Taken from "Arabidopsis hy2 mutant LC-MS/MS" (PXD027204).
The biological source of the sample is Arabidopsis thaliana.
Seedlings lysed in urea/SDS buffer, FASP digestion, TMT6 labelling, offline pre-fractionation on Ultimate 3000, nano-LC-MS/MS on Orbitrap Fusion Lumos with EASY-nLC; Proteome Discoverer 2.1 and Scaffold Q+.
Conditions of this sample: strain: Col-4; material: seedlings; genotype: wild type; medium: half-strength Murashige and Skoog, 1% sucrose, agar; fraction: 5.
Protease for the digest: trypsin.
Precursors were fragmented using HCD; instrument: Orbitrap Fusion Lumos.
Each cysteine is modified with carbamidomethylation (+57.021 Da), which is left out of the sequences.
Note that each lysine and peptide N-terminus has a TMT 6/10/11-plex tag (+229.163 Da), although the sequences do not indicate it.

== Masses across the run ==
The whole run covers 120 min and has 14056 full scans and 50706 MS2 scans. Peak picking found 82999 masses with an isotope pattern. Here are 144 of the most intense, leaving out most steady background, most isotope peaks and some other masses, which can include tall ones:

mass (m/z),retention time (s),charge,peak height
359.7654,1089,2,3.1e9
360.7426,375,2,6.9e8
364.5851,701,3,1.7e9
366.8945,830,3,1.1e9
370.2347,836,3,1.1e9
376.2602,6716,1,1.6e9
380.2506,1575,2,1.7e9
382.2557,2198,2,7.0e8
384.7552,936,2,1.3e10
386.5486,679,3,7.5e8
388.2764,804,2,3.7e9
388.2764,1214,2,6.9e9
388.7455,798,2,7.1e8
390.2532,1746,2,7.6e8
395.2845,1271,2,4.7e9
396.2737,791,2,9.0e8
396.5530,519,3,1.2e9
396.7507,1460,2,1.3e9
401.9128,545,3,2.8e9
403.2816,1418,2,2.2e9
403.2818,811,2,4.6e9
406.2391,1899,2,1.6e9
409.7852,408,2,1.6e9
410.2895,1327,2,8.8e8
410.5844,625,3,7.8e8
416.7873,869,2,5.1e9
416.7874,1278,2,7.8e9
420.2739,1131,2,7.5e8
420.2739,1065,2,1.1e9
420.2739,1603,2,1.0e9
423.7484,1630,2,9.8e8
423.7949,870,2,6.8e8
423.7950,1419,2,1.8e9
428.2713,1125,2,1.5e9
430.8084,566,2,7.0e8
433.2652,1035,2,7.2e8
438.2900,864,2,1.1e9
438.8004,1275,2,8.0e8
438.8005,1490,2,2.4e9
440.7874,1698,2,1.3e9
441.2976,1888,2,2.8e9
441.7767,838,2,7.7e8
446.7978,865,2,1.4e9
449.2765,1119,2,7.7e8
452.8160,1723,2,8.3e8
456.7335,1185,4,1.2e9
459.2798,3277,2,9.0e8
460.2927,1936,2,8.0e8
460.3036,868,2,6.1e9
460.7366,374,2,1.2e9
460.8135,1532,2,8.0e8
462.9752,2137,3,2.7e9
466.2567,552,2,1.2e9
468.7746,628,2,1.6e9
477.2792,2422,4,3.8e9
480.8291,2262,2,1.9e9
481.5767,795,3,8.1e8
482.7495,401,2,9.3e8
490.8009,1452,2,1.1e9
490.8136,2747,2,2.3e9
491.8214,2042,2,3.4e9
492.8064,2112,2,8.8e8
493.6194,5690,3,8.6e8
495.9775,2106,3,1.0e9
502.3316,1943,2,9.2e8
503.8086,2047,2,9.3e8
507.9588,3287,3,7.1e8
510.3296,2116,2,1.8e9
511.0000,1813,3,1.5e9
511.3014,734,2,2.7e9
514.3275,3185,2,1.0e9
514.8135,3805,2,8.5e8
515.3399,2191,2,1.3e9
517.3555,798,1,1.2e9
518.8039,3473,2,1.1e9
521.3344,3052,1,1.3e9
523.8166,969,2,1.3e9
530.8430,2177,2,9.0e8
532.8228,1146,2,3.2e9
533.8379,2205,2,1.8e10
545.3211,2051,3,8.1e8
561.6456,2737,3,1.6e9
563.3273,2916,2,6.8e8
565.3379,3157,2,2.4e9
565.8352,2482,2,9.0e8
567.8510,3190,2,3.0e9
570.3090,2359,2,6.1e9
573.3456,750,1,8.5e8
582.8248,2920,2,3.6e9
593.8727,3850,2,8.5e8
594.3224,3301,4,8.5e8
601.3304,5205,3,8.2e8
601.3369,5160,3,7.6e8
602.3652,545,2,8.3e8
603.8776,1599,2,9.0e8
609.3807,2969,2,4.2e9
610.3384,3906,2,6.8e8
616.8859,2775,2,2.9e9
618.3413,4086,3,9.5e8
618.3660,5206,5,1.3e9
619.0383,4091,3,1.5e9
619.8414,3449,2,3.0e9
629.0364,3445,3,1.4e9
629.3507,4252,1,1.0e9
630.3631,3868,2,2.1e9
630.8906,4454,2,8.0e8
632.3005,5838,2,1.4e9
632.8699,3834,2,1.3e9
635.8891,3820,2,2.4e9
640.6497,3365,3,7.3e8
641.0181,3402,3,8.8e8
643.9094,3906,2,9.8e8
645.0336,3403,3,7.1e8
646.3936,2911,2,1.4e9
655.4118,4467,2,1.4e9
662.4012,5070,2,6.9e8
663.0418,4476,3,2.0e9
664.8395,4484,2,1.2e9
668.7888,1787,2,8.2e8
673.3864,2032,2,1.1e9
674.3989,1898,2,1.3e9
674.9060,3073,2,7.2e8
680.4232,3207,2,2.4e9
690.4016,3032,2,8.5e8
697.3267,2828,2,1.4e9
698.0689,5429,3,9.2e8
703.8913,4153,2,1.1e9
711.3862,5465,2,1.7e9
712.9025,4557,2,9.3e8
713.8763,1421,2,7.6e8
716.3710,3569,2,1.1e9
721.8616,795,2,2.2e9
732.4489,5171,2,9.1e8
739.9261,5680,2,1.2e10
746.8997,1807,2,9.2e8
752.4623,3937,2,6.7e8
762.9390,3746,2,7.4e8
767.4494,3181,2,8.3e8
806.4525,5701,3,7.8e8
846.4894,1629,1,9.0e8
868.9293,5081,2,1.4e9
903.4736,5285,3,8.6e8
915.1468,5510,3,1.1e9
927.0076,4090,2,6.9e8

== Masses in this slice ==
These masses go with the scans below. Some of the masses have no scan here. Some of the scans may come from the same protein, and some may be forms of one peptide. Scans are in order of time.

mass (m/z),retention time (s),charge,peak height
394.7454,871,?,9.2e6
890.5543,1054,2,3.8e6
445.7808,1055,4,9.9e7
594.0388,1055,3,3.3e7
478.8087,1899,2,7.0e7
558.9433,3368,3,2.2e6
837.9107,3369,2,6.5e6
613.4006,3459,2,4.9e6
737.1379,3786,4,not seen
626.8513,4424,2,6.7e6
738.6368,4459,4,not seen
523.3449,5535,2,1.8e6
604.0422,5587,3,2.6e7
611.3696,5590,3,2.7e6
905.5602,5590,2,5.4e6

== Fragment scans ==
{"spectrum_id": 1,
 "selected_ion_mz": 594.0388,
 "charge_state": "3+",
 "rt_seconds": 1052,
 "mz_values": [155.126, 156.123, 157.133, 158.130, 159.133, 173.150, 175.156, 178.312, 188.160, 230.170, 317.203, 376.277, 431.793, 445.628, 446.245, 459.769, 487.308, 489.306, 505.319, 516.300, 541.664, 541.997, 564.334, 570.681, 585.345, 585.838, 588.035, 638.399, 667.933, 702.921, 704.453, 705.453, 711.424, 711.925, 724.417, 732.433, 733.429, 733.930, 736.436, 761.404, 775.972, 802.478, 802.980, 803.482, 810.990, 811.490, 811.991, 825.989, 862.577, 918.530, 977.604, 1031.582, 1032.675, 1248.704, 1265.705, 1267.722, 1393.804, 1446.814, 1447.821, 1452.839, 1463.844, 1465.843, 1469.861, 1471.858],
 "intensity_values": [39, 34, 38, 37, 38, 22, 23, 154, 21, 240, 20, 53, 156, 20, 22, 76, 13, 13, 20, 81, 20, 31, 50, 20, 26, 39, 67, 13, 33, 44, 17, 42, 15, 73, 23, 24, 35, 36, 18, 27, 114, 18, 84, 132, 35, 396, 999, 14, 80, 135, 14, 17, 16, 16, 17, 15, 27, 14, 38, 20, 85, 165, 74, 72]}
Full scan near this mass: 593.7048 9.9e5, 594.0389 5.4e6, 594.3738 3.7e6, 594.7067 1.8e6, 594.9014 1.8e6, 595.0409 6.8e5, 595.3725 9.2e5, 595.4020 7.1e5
Assigned peaks: [(230.170, "tag ion"), (317.203, "b1"), (376.277, "y1"), (431.793, "y3(2+)"), (445.628, "y5(3+)"), (446.245, "b2"), (459.769, "b4(2+)"), (487.308, "y2-H2O"), (489.306, "y4(2+)"), (505.319, "y2"), (588.035, "precursor-H2O(3+)"), (638.399, "b5(2+)"), (667.933, "y5(2+)"), (702.921, "b6(2+)"), (862.577, "y3"), (918.530, "b4"), (977.604, "y4")]
Interpretation: SEKDKEK
Match confidence: near certain, 99%
From: Calcium sensing receptor, chloroplastic (CAS, Q9FN48)

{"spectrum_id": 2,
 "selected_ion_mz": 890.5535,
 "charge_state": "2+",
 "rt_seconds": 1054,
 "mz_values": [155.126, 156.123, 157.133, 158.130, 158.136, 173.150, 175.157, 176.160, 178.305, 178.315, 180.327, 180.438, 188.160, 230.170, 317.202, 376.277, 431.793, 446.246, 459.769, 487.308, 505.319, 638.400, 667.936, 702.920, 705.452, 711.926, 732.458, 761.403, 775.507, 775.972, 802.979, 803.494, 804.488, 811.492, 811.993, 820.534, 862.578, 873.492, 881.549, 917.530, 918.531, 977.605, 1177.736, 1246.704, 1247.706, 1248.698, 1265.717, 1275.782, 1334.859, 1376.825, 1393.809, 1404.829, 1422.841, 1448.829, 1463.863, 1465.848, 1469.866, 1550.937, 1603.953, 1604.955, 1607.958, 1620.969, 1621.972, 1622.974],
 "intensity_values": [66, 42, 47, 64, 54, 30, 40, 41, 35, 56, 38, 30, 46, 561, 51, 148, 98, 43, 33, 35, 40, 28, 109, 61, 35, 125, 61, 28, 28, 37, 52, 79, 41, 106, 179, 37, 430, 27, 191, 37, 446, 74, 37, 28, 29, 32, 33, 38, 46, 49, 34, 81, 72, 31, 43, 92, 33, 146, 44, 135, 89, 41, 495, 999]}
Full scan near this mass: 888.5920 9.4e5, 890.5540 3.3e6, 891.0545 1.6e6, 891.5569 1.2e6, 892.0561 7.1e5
The same neutral mass as scan 1, in a different charge state and at about the same time. The peaks in common include that scan's b4(2+), b5(2+), b6(2+), y1, y2, y3, y4 and y5(2+).
Assigned peaks: [(230.170, "tag ion"), (317.202, "b1"), (376.277, "y1"), (446.246, "b2"), (459.769, "b4(2+)"), (487.308, "y2-H2O"), (505.319, "y2"), (638.400, "b5(2+)"), (667.936, "y5(2+)"), (702.920, "b6(2+)"), (732.458, "y6(2+)"), (775.507, "a3"), (862.578, "y3"), (881.549, "precursor-H2O(2+)"), (918.531, "b4"), (977.605, "y4"), (1275.782, "b5"), (1334.859, "y5"), (1404.829, "b6")]
Interpretation: SEKDKEK
Match confidence: near certain, 99%
From: Calcium sensing receptor, chloroplastic (CAS, Q9FN48)

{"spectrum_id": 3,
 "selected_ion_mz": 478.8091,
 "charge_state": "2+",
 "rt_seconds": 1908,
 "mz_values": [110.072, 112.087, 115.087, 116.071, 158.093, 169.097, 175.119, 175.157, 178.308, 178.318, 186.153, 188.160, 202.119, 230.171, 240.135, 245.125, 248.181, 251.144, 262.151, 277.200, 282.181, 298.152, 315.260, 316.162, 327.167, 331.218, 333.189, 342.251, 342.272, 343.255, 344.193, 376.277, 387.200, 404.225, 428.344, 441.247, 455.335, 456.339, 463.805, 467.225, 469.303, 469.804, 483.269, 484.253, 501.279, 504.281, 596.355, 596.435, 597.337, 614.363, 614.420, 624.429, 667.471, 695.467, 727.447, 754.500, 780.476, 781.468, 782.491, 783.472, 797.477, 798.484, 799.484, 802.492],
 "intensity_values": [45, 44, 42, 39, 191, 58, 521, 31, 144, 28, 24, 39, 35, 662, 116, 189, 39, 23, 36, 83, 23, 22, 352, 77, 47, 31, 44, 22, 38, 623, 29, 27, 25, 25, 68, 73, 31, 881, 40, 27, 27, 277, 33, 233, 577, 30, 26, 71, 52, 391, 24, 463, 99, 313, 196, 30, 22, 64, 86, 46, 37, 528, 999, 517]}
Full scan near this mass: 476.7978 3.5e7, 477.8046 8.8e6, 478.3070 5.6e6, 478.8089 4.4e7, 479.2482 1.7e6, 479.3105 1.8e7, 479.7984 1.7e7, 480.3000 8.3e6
Assigned peaks: [(112.087, "Imm-R-NH3"), (158.093, "y1-NH3"), (169.097, "internal PA"), (175.119, "y1"), (230.171, "tag ion"), (240.135, "internal PAA"), (245.125, "y2-NH3"), (251.144, "y5(2+)"), (262.151, "y2"), (282.181, "internal IPA"), (315.260, "a1"), (316.162, "y3-NH3"), (327.167, "internal PAAS"), (333.189, "y3"), (343.255, "b1"), (387.200, "y4-NH3"), (404.225, "y4"), (428.344, "a2"), (456.339, "b2"), (469.804, "precursor-H2O(2+)"), (483.269, "y5-H2O"), (484.253, "y5-NH3"), (501.279, "y5"), (596.355, "y6-H2O"), (596.435, "a4"), (597.337, "y6-NH3"), (614.363, "y6"), (624.429, "b4"), (667.471, "a5"), (695.467, "b5")]
Interpretation: IIPAASR
Match confidence: near certain, 99%
From: Calcium sensing receptor, chloroplastic (CAS, Q9FN48)

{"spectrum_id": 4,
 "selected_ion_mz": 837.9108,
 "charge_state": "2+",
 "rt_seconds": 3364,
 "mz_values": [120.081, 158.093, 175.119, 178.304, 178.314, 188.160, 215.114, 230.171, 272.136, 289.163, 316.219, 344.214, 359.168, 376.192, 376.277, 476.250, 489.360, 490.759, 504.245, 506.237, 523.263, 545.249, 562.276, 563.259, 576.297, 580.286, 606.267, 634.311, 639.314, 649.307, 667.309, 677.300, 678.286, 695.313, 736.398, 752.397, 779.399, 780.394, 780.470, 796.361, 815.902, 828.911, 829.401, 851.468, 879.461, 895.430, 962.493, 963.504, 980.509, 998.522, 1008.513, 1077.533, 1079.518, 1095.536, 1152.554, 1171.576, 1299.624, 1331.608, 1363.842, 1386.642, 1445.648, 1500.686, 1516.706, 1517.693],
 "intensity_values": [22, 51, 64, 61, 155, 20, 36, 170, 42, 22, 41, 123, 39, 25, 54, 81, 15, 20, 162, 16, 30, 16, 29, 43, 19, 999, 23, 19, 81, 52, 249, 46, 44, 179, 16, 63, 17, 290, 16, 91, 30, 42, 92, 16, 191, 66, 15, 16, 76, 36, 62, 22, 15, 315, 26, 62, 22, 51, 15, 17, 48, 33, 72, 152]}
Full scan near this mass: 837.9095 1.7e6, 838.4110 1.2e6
Assigned peaks: [(120.081, "Imm-F"), (158.093, "y1-NH3"), (175.119, "y1"), (215.114, "y2-NH3"), (230.171, "tag ion"), (272.136, "y3-NH3"), (289.163, "y3"), (316.219, "a1"), (344.214, "b1"), (359.168, "y4-NH3"), (376.192, "y4"), (476.250, "a2"), (504.245, "b2"), (506.237, "y5-NH3"), (523.263, "y5"), (562.276, "y6-H2O"), (563.259, "y6-NH3"), (580.286, "y6"), (639.314, "a3"), (667.309, "b3"), (677.300, "y7-H2O"), (678.286, "y7-NH3"), (695.313, "y7"), (752.397, "a4"), (780.394, "b4"), (796.361, "y8"), (828.911, "precursor-H2O(2+)"), (829.401, "precursor-NH3(2+)"), (851.468, "a5"), (879.461, "b5"), (895.430, "y9"), (962.493, "b6-H2O"), (963.504, "b6-H2O+i"), (980.509, "b6"), (1008.513, "y10"), (1077.533, "b7-H2O"), (1095.536, "b7"), (1152.554, "b8"), (1171.576, "y11"), (1299.624, "b9"), (1331.608, "y12")]
Interpretation: NCYIVTDGFSGGR
Match confidence: near certain, 99%
From: Calcium sensing receptor, chloroplastic (CAS, Q9FN48)

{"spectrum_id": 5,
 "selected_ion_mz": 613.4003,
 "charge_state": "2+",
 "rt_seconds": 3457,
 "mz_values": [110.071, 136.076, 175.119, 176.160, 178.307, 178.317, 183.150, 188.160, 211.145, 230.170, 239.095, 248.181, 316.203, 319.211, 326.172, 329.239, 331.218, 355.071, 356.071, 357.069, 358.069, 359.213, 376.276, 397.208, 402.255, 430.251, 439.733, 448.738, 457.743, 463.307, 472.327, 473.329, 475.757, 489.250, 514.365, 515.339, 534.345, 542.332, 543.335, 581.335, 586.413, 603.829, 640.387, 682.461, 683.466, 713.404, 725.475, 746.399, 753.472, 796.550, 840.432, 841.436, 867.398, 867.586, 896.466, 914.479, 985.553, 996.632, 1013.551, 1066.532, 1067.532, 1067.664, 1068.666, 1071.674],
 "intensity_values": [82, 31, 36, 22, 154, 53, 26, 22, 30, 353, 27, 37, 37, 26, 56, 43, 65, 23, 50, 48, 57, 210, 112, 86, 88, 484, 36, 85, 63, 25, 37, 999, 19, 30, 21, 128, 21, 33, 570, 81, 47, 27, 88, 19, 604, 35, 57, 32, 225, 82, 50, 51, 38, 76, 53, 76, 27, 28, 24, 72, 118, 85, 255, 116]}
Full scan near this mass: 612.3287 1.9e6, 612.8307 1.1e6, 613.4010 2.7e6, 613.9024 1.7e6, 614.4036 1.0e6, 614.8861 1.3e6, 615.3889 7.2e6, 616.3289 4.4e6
Assigned peaks: [(183.150, "internal LP-CO"), (211.145, "internal LP"), (230.170, "tag ion"), (331.218, "a1"), (359.213, "b1"), (376.276, "y1"), (402.255, "a2"), (430.251, "b2"), (473.329, "y2"), (515.339, "a3"), (543.335, "b3"), (586.413, "y3"), (640.387, "b4"), (683.466, "y4"), (725.475, "a5"), (753.472, "b5"), (796.550, "y5"), (867.586, "y6")]
Interpretation: EALPLPK
Match confidence: near certain, 98%
From: Chloroplast protein FOR GROWTH AND FERTILITY 1 (CGF1, Q94A99)

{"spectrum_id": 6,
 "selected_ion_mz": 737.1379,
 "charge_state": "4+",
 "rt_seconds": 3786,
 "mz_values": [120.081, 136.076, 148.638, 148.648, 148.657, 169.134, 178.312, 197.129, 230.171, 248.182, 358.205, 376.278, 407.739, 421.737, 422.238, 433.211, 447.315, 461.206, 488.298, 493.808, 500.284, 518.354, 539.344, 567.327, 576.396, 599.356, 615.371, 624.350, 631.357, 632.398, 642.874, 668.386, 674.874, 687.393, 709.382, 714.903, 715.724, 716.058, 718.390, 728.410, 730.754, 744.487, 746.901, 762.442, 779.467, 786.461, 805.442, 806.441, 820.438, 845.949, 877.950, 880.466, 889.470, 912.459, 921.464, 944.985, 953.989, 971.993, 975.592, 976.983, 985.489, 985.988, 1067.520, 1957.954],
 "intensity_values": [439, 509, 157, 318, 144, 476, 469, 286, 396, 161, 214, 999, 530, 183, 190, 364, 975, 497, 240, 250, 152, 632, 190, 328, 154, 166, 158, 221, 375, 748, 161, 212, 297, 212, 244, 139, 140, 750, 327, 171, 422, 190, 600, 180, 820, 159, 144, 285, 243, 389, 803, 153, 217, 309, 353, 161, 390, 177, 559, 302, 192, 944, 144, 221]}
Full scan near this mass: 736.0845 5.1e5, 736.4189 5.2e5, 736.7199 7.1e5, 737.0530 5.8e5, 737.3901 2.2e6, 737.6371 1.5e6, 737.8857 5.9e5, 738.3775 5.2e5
Assigned peaks: [(120.081, "Imm-F"), (169.134, "internal PV-CO"), (197.129, "internal PV"), (230.171, "tag ion"), (376.278, "y1"), (447.315, "y2"), (488.298, "y7(2+)"), (493.808, "b5(2+)"), (518.354, "y3"), (567.327, "b6(2+)"), (615.371, "y4-NH3"), (631.357, "b7(2+)"), (632.398, "y4"), (674.874, "b8(2+)"), (709.382, "b9-H2O(2+)"), (718.390, "b9(2+)"), (746.901, "b10(2+)"), (762.442, "y5-NH3"), (779.467, "y5"), (820.438, "b11(2+)"), (877.950, "b12(2+)"), (912.459, "b13-H2O(2+)"), (921.464, "b13(2+)"), (975.592, "y7"), (976.983, "b14-H2O(2+)"), (985.988, "b14(2+)")]
Interpretation: KAQEAM[Oxidation]QSSGFDSEPVFNAAK
Match confidence: near certain, 99%
From: Calcium sensing receptor, chloroplastic (CAS, Q9FN48)

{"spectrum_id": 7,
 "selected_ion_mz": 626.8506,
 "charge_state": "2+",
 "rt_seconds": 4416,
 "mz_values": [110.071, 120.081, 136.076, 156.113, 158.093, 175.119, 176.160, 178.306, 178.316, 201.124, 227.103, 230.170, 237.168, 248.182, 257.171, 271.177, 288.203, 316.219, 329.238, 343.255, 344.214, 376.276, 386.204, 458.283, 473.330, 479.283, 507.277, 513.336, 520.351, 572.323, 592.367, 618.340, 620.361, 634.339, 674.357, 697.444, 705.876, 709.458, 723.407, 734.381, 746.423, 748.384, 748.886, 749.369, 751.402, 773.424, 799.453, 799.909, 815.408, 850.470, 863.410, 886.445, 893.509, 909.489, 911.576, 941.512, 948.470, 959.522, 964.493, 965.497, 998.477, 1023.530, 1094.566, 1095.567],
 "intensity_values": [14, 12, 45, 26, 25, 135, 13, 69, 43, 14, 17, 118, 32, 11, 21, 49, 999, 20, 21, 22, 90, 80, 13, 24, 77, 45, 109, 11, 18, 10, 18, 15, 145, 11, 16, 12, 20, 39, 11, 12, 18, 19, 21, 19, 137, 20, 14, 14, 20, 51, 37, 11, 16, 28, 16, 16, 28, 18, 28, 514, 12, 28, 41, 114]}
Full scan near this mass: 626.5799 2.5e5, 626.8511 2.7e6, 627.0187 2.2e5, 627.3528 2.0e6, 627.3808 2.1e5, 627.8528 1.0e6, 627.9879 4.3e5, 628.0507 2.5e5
Assigned peaks: [(136.076, "Imm-Y"), (158.093, "y1-NH3"), (175.119, "y1"), (230.170, "tag ion"), (271.177, "y2-NH3"), (288.203, "y2"), (316.219, "a1"), (344.214, "b1"), (386.204, "y3-NH3"), (479.283, "a2"), (507.277, "b2"), (592.367, "a3"), (618.340, "precursor-NH3(2+)"), (620.361, "b3"), (723.407, "a4"), (734.381, "b4-NH3"), (746.423, "y6"), (751.402, "b4"), (850.470, "b5"), (909.489, "y7"), (948.470, "b6-NH3"), (965.497, "b6")]
Interpretation: NYLMVDIR
Match confidence: near certain, 99%
From: Calcium sensing receptor, chloroplastic (CAS, Q9FN48)

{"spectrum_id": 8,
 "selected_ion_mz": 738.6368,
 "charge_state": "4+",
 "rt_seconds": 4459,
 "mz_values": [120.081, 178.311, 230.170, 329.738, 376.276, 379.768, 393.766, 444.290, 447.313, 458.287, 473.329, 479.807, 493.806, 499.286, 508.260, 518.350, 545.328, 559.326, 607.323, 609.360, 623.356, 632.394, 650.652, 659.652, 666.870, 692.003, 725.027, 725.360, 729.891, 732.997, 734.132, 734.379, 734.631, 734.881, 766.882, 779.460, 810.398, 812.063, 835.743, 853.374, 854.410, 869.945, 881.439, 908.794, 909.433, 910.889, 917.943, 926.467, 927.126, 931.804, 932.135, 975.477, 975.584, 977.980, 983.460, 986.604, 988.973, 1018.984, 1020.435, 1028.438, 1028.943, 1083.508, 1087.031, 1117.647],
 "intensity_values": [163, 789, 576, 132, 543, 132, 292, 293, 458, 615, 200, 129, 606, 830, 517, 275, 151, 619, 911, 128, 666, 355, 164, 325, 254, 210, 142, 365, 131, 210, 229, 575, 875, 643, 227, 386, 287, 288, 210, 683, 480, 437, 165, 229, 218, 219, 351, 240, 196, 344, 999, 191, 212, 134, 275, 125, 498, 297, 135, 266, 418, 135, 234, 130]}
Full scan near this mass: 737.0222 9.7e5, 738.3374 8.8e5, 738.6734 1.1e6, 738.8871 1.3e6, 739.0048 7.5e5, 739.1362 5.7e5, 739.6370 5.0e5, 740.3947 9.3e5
Compared with scan 6, this peptide measures about 6.00 Da heavier. Recurring here: that scan's b5(2+), y1, y2, y3, y4, y5 and y7. Moved by the same mass, divided by the ion's charge: that scan's b14(2+) to 988.973.
Assigned peaks: [(120.081, "Imm-F"), (230.170, "tag ion"), (329.738, "b2(2+)"), (376.276, "y1"), (393.766, "b3(2+)"), (447.313, "y2"), (458.287, "b4(2+)"), (493.806, "b5(2+)"), (518.350, "y3"), (559.326, "b6(2+)"), (607.323, "y9(2+)"), (623.356, "b7(2+)"), (632.394, "y4"), (666.870, "b8(2+)"), (729.891, "b10-H2O(2+)"), (734.132, "precursor-H2O(4+)"), (734.379, "precursor-NH3(4+)"), (734.631, "precursor-NH3(4+)+i"), (734.881, "precursor-NH3(4+)+2i"), (766.882, "y12(2+)"), (779.460, "y5"), (810.398, "y13(2+)"), (869.945, "b12(2+)"), (909.433, "y15-NH3(2+)"), (917.943, "y15(2+)"), (975.584, "y7"), (983.460, "y16(2+)"), (986.604, "b5"), (988.973, "b14(2+)"), (1018.984, "y17(2+)"), (1083.508, "y18(2+)"), (1087.031, "b16(2+)"), (1117.647, "b6")]
Interpretation: KAQEAMQSSGFDSEPVFNAAK plus a sodium ion in place of a proton (+21.982 Da), site not determined
Match confidence: very likely, 90%
From: Calcium sensing receptor, chloroplastic (CAS, Q9FN48)

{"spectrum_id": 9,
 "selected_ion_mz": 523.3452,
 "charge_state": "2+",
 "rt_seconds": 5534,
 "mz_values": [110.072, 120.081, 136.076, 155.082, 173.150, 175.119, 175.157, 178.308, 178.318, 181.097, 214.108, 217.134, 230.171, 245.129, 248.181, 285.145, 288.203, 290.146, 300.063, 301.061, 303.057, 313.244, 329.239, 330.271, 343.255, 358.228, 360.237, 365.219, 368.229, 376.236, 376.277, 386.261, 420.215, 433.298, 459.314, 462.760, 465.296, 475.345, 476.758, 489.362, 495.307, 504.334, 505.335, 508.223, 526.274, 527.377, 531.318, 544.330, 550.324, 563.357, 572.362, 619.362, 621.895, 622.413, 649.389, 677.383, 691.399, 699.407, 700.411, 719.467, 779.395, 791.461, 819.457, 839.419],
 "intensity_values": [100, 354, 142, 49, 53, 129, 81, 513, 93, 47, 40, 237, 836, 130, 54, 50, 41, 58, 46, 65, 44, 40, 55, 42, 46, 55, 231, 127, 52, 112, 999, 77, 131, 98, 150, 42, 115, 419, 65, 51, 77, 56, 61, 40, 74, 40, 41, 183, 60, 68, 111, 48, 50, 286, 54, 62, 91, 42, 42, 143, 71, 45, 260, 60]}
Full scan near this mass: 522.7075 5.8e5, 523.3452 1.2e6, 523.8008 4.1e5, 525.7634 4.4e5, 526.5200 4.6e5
Assigned peaks: -
Interpretation: unidentified

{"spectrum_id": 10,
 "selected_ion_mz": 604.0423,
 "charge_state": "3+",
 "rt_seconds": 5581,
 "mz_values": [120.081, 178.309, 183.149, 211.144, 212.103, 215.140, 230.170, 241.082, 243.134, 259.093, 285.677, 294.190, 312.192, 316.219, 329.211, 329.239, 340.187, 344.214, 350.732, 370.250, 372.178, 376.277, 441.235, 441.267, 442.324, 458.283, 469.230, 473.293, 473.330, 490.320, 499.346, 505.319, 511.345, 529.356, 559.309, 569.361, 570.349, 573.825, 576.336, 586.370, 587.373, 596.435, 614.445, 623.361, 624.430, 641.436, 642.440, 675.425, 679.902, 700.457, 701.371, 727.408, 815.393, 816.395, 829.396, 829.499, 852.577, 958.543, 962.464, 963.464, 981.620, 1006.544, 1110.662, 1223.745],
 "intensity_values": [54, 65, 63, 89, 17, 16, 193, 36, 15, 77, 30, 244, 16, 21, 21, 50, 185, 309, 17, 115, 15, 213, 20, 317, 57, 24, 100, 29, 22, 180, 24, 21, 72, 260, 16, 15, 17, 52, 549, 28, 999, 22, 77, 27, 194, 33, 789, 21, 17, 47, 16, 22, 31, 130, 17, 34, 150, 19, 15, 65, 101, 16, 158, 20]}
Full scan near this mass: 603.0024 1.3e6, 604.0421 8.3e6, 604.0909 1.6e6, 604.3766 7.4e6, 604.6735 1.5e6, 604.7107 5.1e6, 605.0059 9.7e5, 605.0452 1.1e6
Assigned peaks: [(183.149, "internal IP-CO"), (211.144, "internal IP"), (212.103, "internal PN"), (215.140, "internal LE-CO"), (230.170, "tag ion"), (241.082, "internal EE-H2O"), (243.134, "internal LE"), (259.093, "internal EE"), (285.677, "y3-NH3(2+)"), (294.190, "y3(2+)"), (329.239, "b1"), (340.187, "internal PLE"), (350.732, "y4(2+)"), (372.178, "internal LEE"), (376.277, "y1"), (442.324, "b2"), (469.230, "internal PLEE"), (473.293, "y2-NH3"), (490.320, "y2"), (511.345, "b3-H2O"), (529.356, "b3"), (569.361, "y3-H2O"), (570.349, "y3-NH3"), (576.336, "y8-NH3(2+)"), (587.373, "y3"), (614.445, "a4"), (624.430, "b4-H2O"), (642.440, "b4"), (700.457, "y4"), (829.499, "y5"), (852.577, "b6"), (958.543, "y6"), (981.620, "b7"), (1110.662, "b8"), (1223.745, "b9")]
Interpretation: VISIPLEELPNK
Match confidence: near certain, 99%
From: Calcium sensing receptor, chloroplastic (CAS, Q9FN48)

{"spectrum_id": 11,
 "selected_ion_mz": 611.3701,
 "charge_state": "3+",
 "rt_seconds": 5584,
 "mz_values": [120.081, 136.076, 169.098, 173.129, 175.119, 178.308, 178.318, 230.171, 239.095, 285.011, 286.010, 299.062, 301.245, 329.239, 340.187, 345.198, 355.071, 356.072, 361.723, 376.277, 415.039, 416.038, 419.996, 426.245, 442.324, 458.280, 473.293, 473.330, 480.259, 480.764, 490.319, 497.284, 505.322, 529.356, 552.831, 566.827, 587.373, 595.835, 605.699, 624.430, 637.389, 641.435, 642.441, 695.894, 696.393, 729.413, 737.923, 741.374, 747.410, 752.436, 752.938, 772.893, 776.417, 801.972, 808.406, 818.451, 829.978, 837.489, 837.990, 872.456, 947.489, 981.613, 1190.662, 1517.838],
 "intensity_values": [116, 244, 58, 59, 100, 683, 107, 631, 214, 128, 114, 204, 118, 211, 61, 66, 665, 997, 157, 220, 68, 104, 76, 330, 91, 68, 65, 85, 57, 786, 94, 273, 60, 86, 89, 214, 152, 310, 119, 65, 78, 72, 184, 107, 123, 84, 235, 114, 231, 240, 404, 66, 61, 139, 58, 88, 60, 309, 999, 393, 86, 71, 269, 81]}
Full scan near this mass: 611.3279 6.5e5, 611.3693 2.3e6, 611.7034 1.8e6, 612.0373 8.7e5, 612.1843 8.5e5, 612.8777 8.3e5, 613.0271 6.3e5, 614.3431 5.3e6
Compared with scan 10, the neutral mass is about 21.98 Da heavier. The peaks in common include scan 10's b1, b2, b3, b4, b7, y1, y2 and y3.
Assigned peaks: [(230.171, "tag ion"), (301.245, "a1"), (329.239, "b1"), (340.187, "internal PLE"), (376.277, "y1"), (426.245, "y5(2+)"), (442.324, "b2"), (473.293, "y2-NH3"), (490.319, "y2"), (529.356, "b3"), (587.373, "y3"), (595.835, "y8(2+)"), (605.699, "precursor-NH3(3+)"), (624.430, "b4-H2O"), (642.441, "b4"), (695.894, "y10(2+)"), (696.393, "y10(2+)+i"), (752.436, "y11(2+)"), (752.938, "y11(2+)+i"), (981.613, "b7"), (1190.662, "y8")]
Interpretation: VISIPLEELPNK plus a sodium ion in place of a proton (+21.982 Da), site not determined
Match confidence: very likely, 90%
From: Calcium sensing receptor, chloroplastic (CAS, Q9FN48)

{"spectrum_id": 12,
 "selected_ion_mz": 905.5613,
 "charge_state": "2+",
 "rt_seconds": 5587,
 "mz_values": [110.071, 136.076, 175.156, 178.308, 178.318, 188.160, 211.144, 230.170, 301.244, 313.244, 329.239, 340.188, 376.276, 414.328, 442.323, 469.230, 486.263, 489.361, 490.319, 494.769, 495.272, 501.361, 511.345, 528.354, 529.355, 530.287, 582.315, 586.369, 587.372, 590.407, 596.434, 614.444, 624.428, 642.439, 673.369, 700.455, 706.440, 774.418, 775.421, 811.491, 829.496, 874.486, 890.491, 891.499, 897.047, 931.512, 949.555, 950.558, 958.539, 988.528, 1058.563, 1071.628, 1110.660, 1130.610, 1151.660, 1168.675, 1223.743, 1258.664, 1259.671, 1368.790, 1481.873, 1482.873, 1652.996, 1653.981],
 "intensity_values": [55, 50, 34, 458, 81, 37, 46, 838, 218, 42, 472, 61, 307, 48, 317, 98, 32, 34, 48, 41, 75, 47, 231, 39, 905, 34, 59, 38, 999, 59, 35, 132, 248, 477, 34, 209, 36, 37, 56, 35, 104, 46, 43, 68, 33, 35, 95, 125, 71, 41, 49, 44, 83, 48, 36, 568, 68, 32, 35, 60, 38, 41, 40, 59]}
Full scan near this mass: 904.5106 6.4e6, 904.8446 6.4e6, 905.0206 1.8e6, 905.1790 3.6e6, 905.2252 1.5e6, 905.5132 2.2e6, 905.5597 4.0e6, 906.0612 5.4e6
The same neutral mass as scan 10, in a different charge state and at about the same time. The peaks in common include that scan's b8, b9, y1, y2, y3, y4, y5 and y6.
Assigned peaks: [(211.144, "internal IP"), (230.170, "tag ion"), (301.244, "a1"), (329.239, "b1"), (340.188, "internal PLE"), (376.276, "y1"), (414.328, "a2"), (442.323, "b2"), (469.230, "internal PLEE"), (490.319, "y2"), (501.361, "a3"), (511.345, "b3-H2O"), (529.355, "b3"), (582.315, "internal PLEEL"), (587.372, "y3"), (614.444, "a4"), (624.428, "b4-H2O"), (642.439, "b4"), (700.455, "y4"), (811.491, "y5-H2O"), (829.496, "y5"), (897.047, "precursor-NH3(2+)"), (958.539, "y6"), (1071.628, "y7"), (1110.660, "b8"), (1151.660, "y8-NH3"), (1168.675, "y8"), (1223.743, "b9"), (1368.790, "y10"), (1481.873, "y11"), (1482.873, "y11+i")]
Interpretation: VISIPLEELPNK
Match confidence: near certain, 99%
From: Calcium sensing receptor, chloroplastic (CAS, Q9FN48)
Apparently also in the isolation window: DLASGTVGGAAQLVVGHPFDTIK (3+, m/z 904.51): y2 489.361, y3 590.407, b5 673.369, b6 774.418, y6 949.555, b10 1058.563

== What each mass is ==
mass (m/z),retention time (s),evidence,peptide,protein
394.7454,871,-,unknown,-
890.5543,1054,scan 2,SEKDKEK,CAS
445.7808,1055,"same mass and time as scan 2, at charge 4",SEKDKEK,CAS
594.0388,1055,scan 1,SEKDKEK,CAS
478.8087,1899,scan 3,IIPAASR,CAS
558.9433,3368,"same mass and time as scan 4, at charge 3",NCYIVTDGFSGGR,CAS
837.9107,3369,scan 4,NCYIVTDGFSGGR,CAS
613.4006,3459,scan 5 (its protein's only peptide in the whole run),EALPLPK,CGF1 (rests on one peptide)
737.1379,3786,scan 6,KAQEAM[Oxidation]QSSGFDSEPVFNAAK,CAS
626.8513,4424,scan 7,NYLMVDIR,CAS
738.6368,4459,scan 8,KAQEAMQSSGFDSEPVFNAAK with a sodium ion in place of a proton (+21.982 Da); the site is not settled,CAS
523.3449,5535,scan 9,unknown,-
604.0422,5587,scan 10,VISIPLEELPNK,CAS
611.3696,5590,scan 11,"VISIPLEELPNK, carrying a sodium ion in place of a proton (+21.982 Da) at an undetermined site",CAS
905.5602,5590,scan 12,VISIPLEELPNK,CAS

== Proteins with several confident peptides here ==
- Scans 1, 2, 3, 4, 6, 7, 8, 10, 11 and 12: 6 peptides of Calcium sensing receptor, chloroplastic (CAS, Q9FN48). These scans cover residues 134-154, 234-248, 262-273, 329-341 and 366-372 of its 387 residues.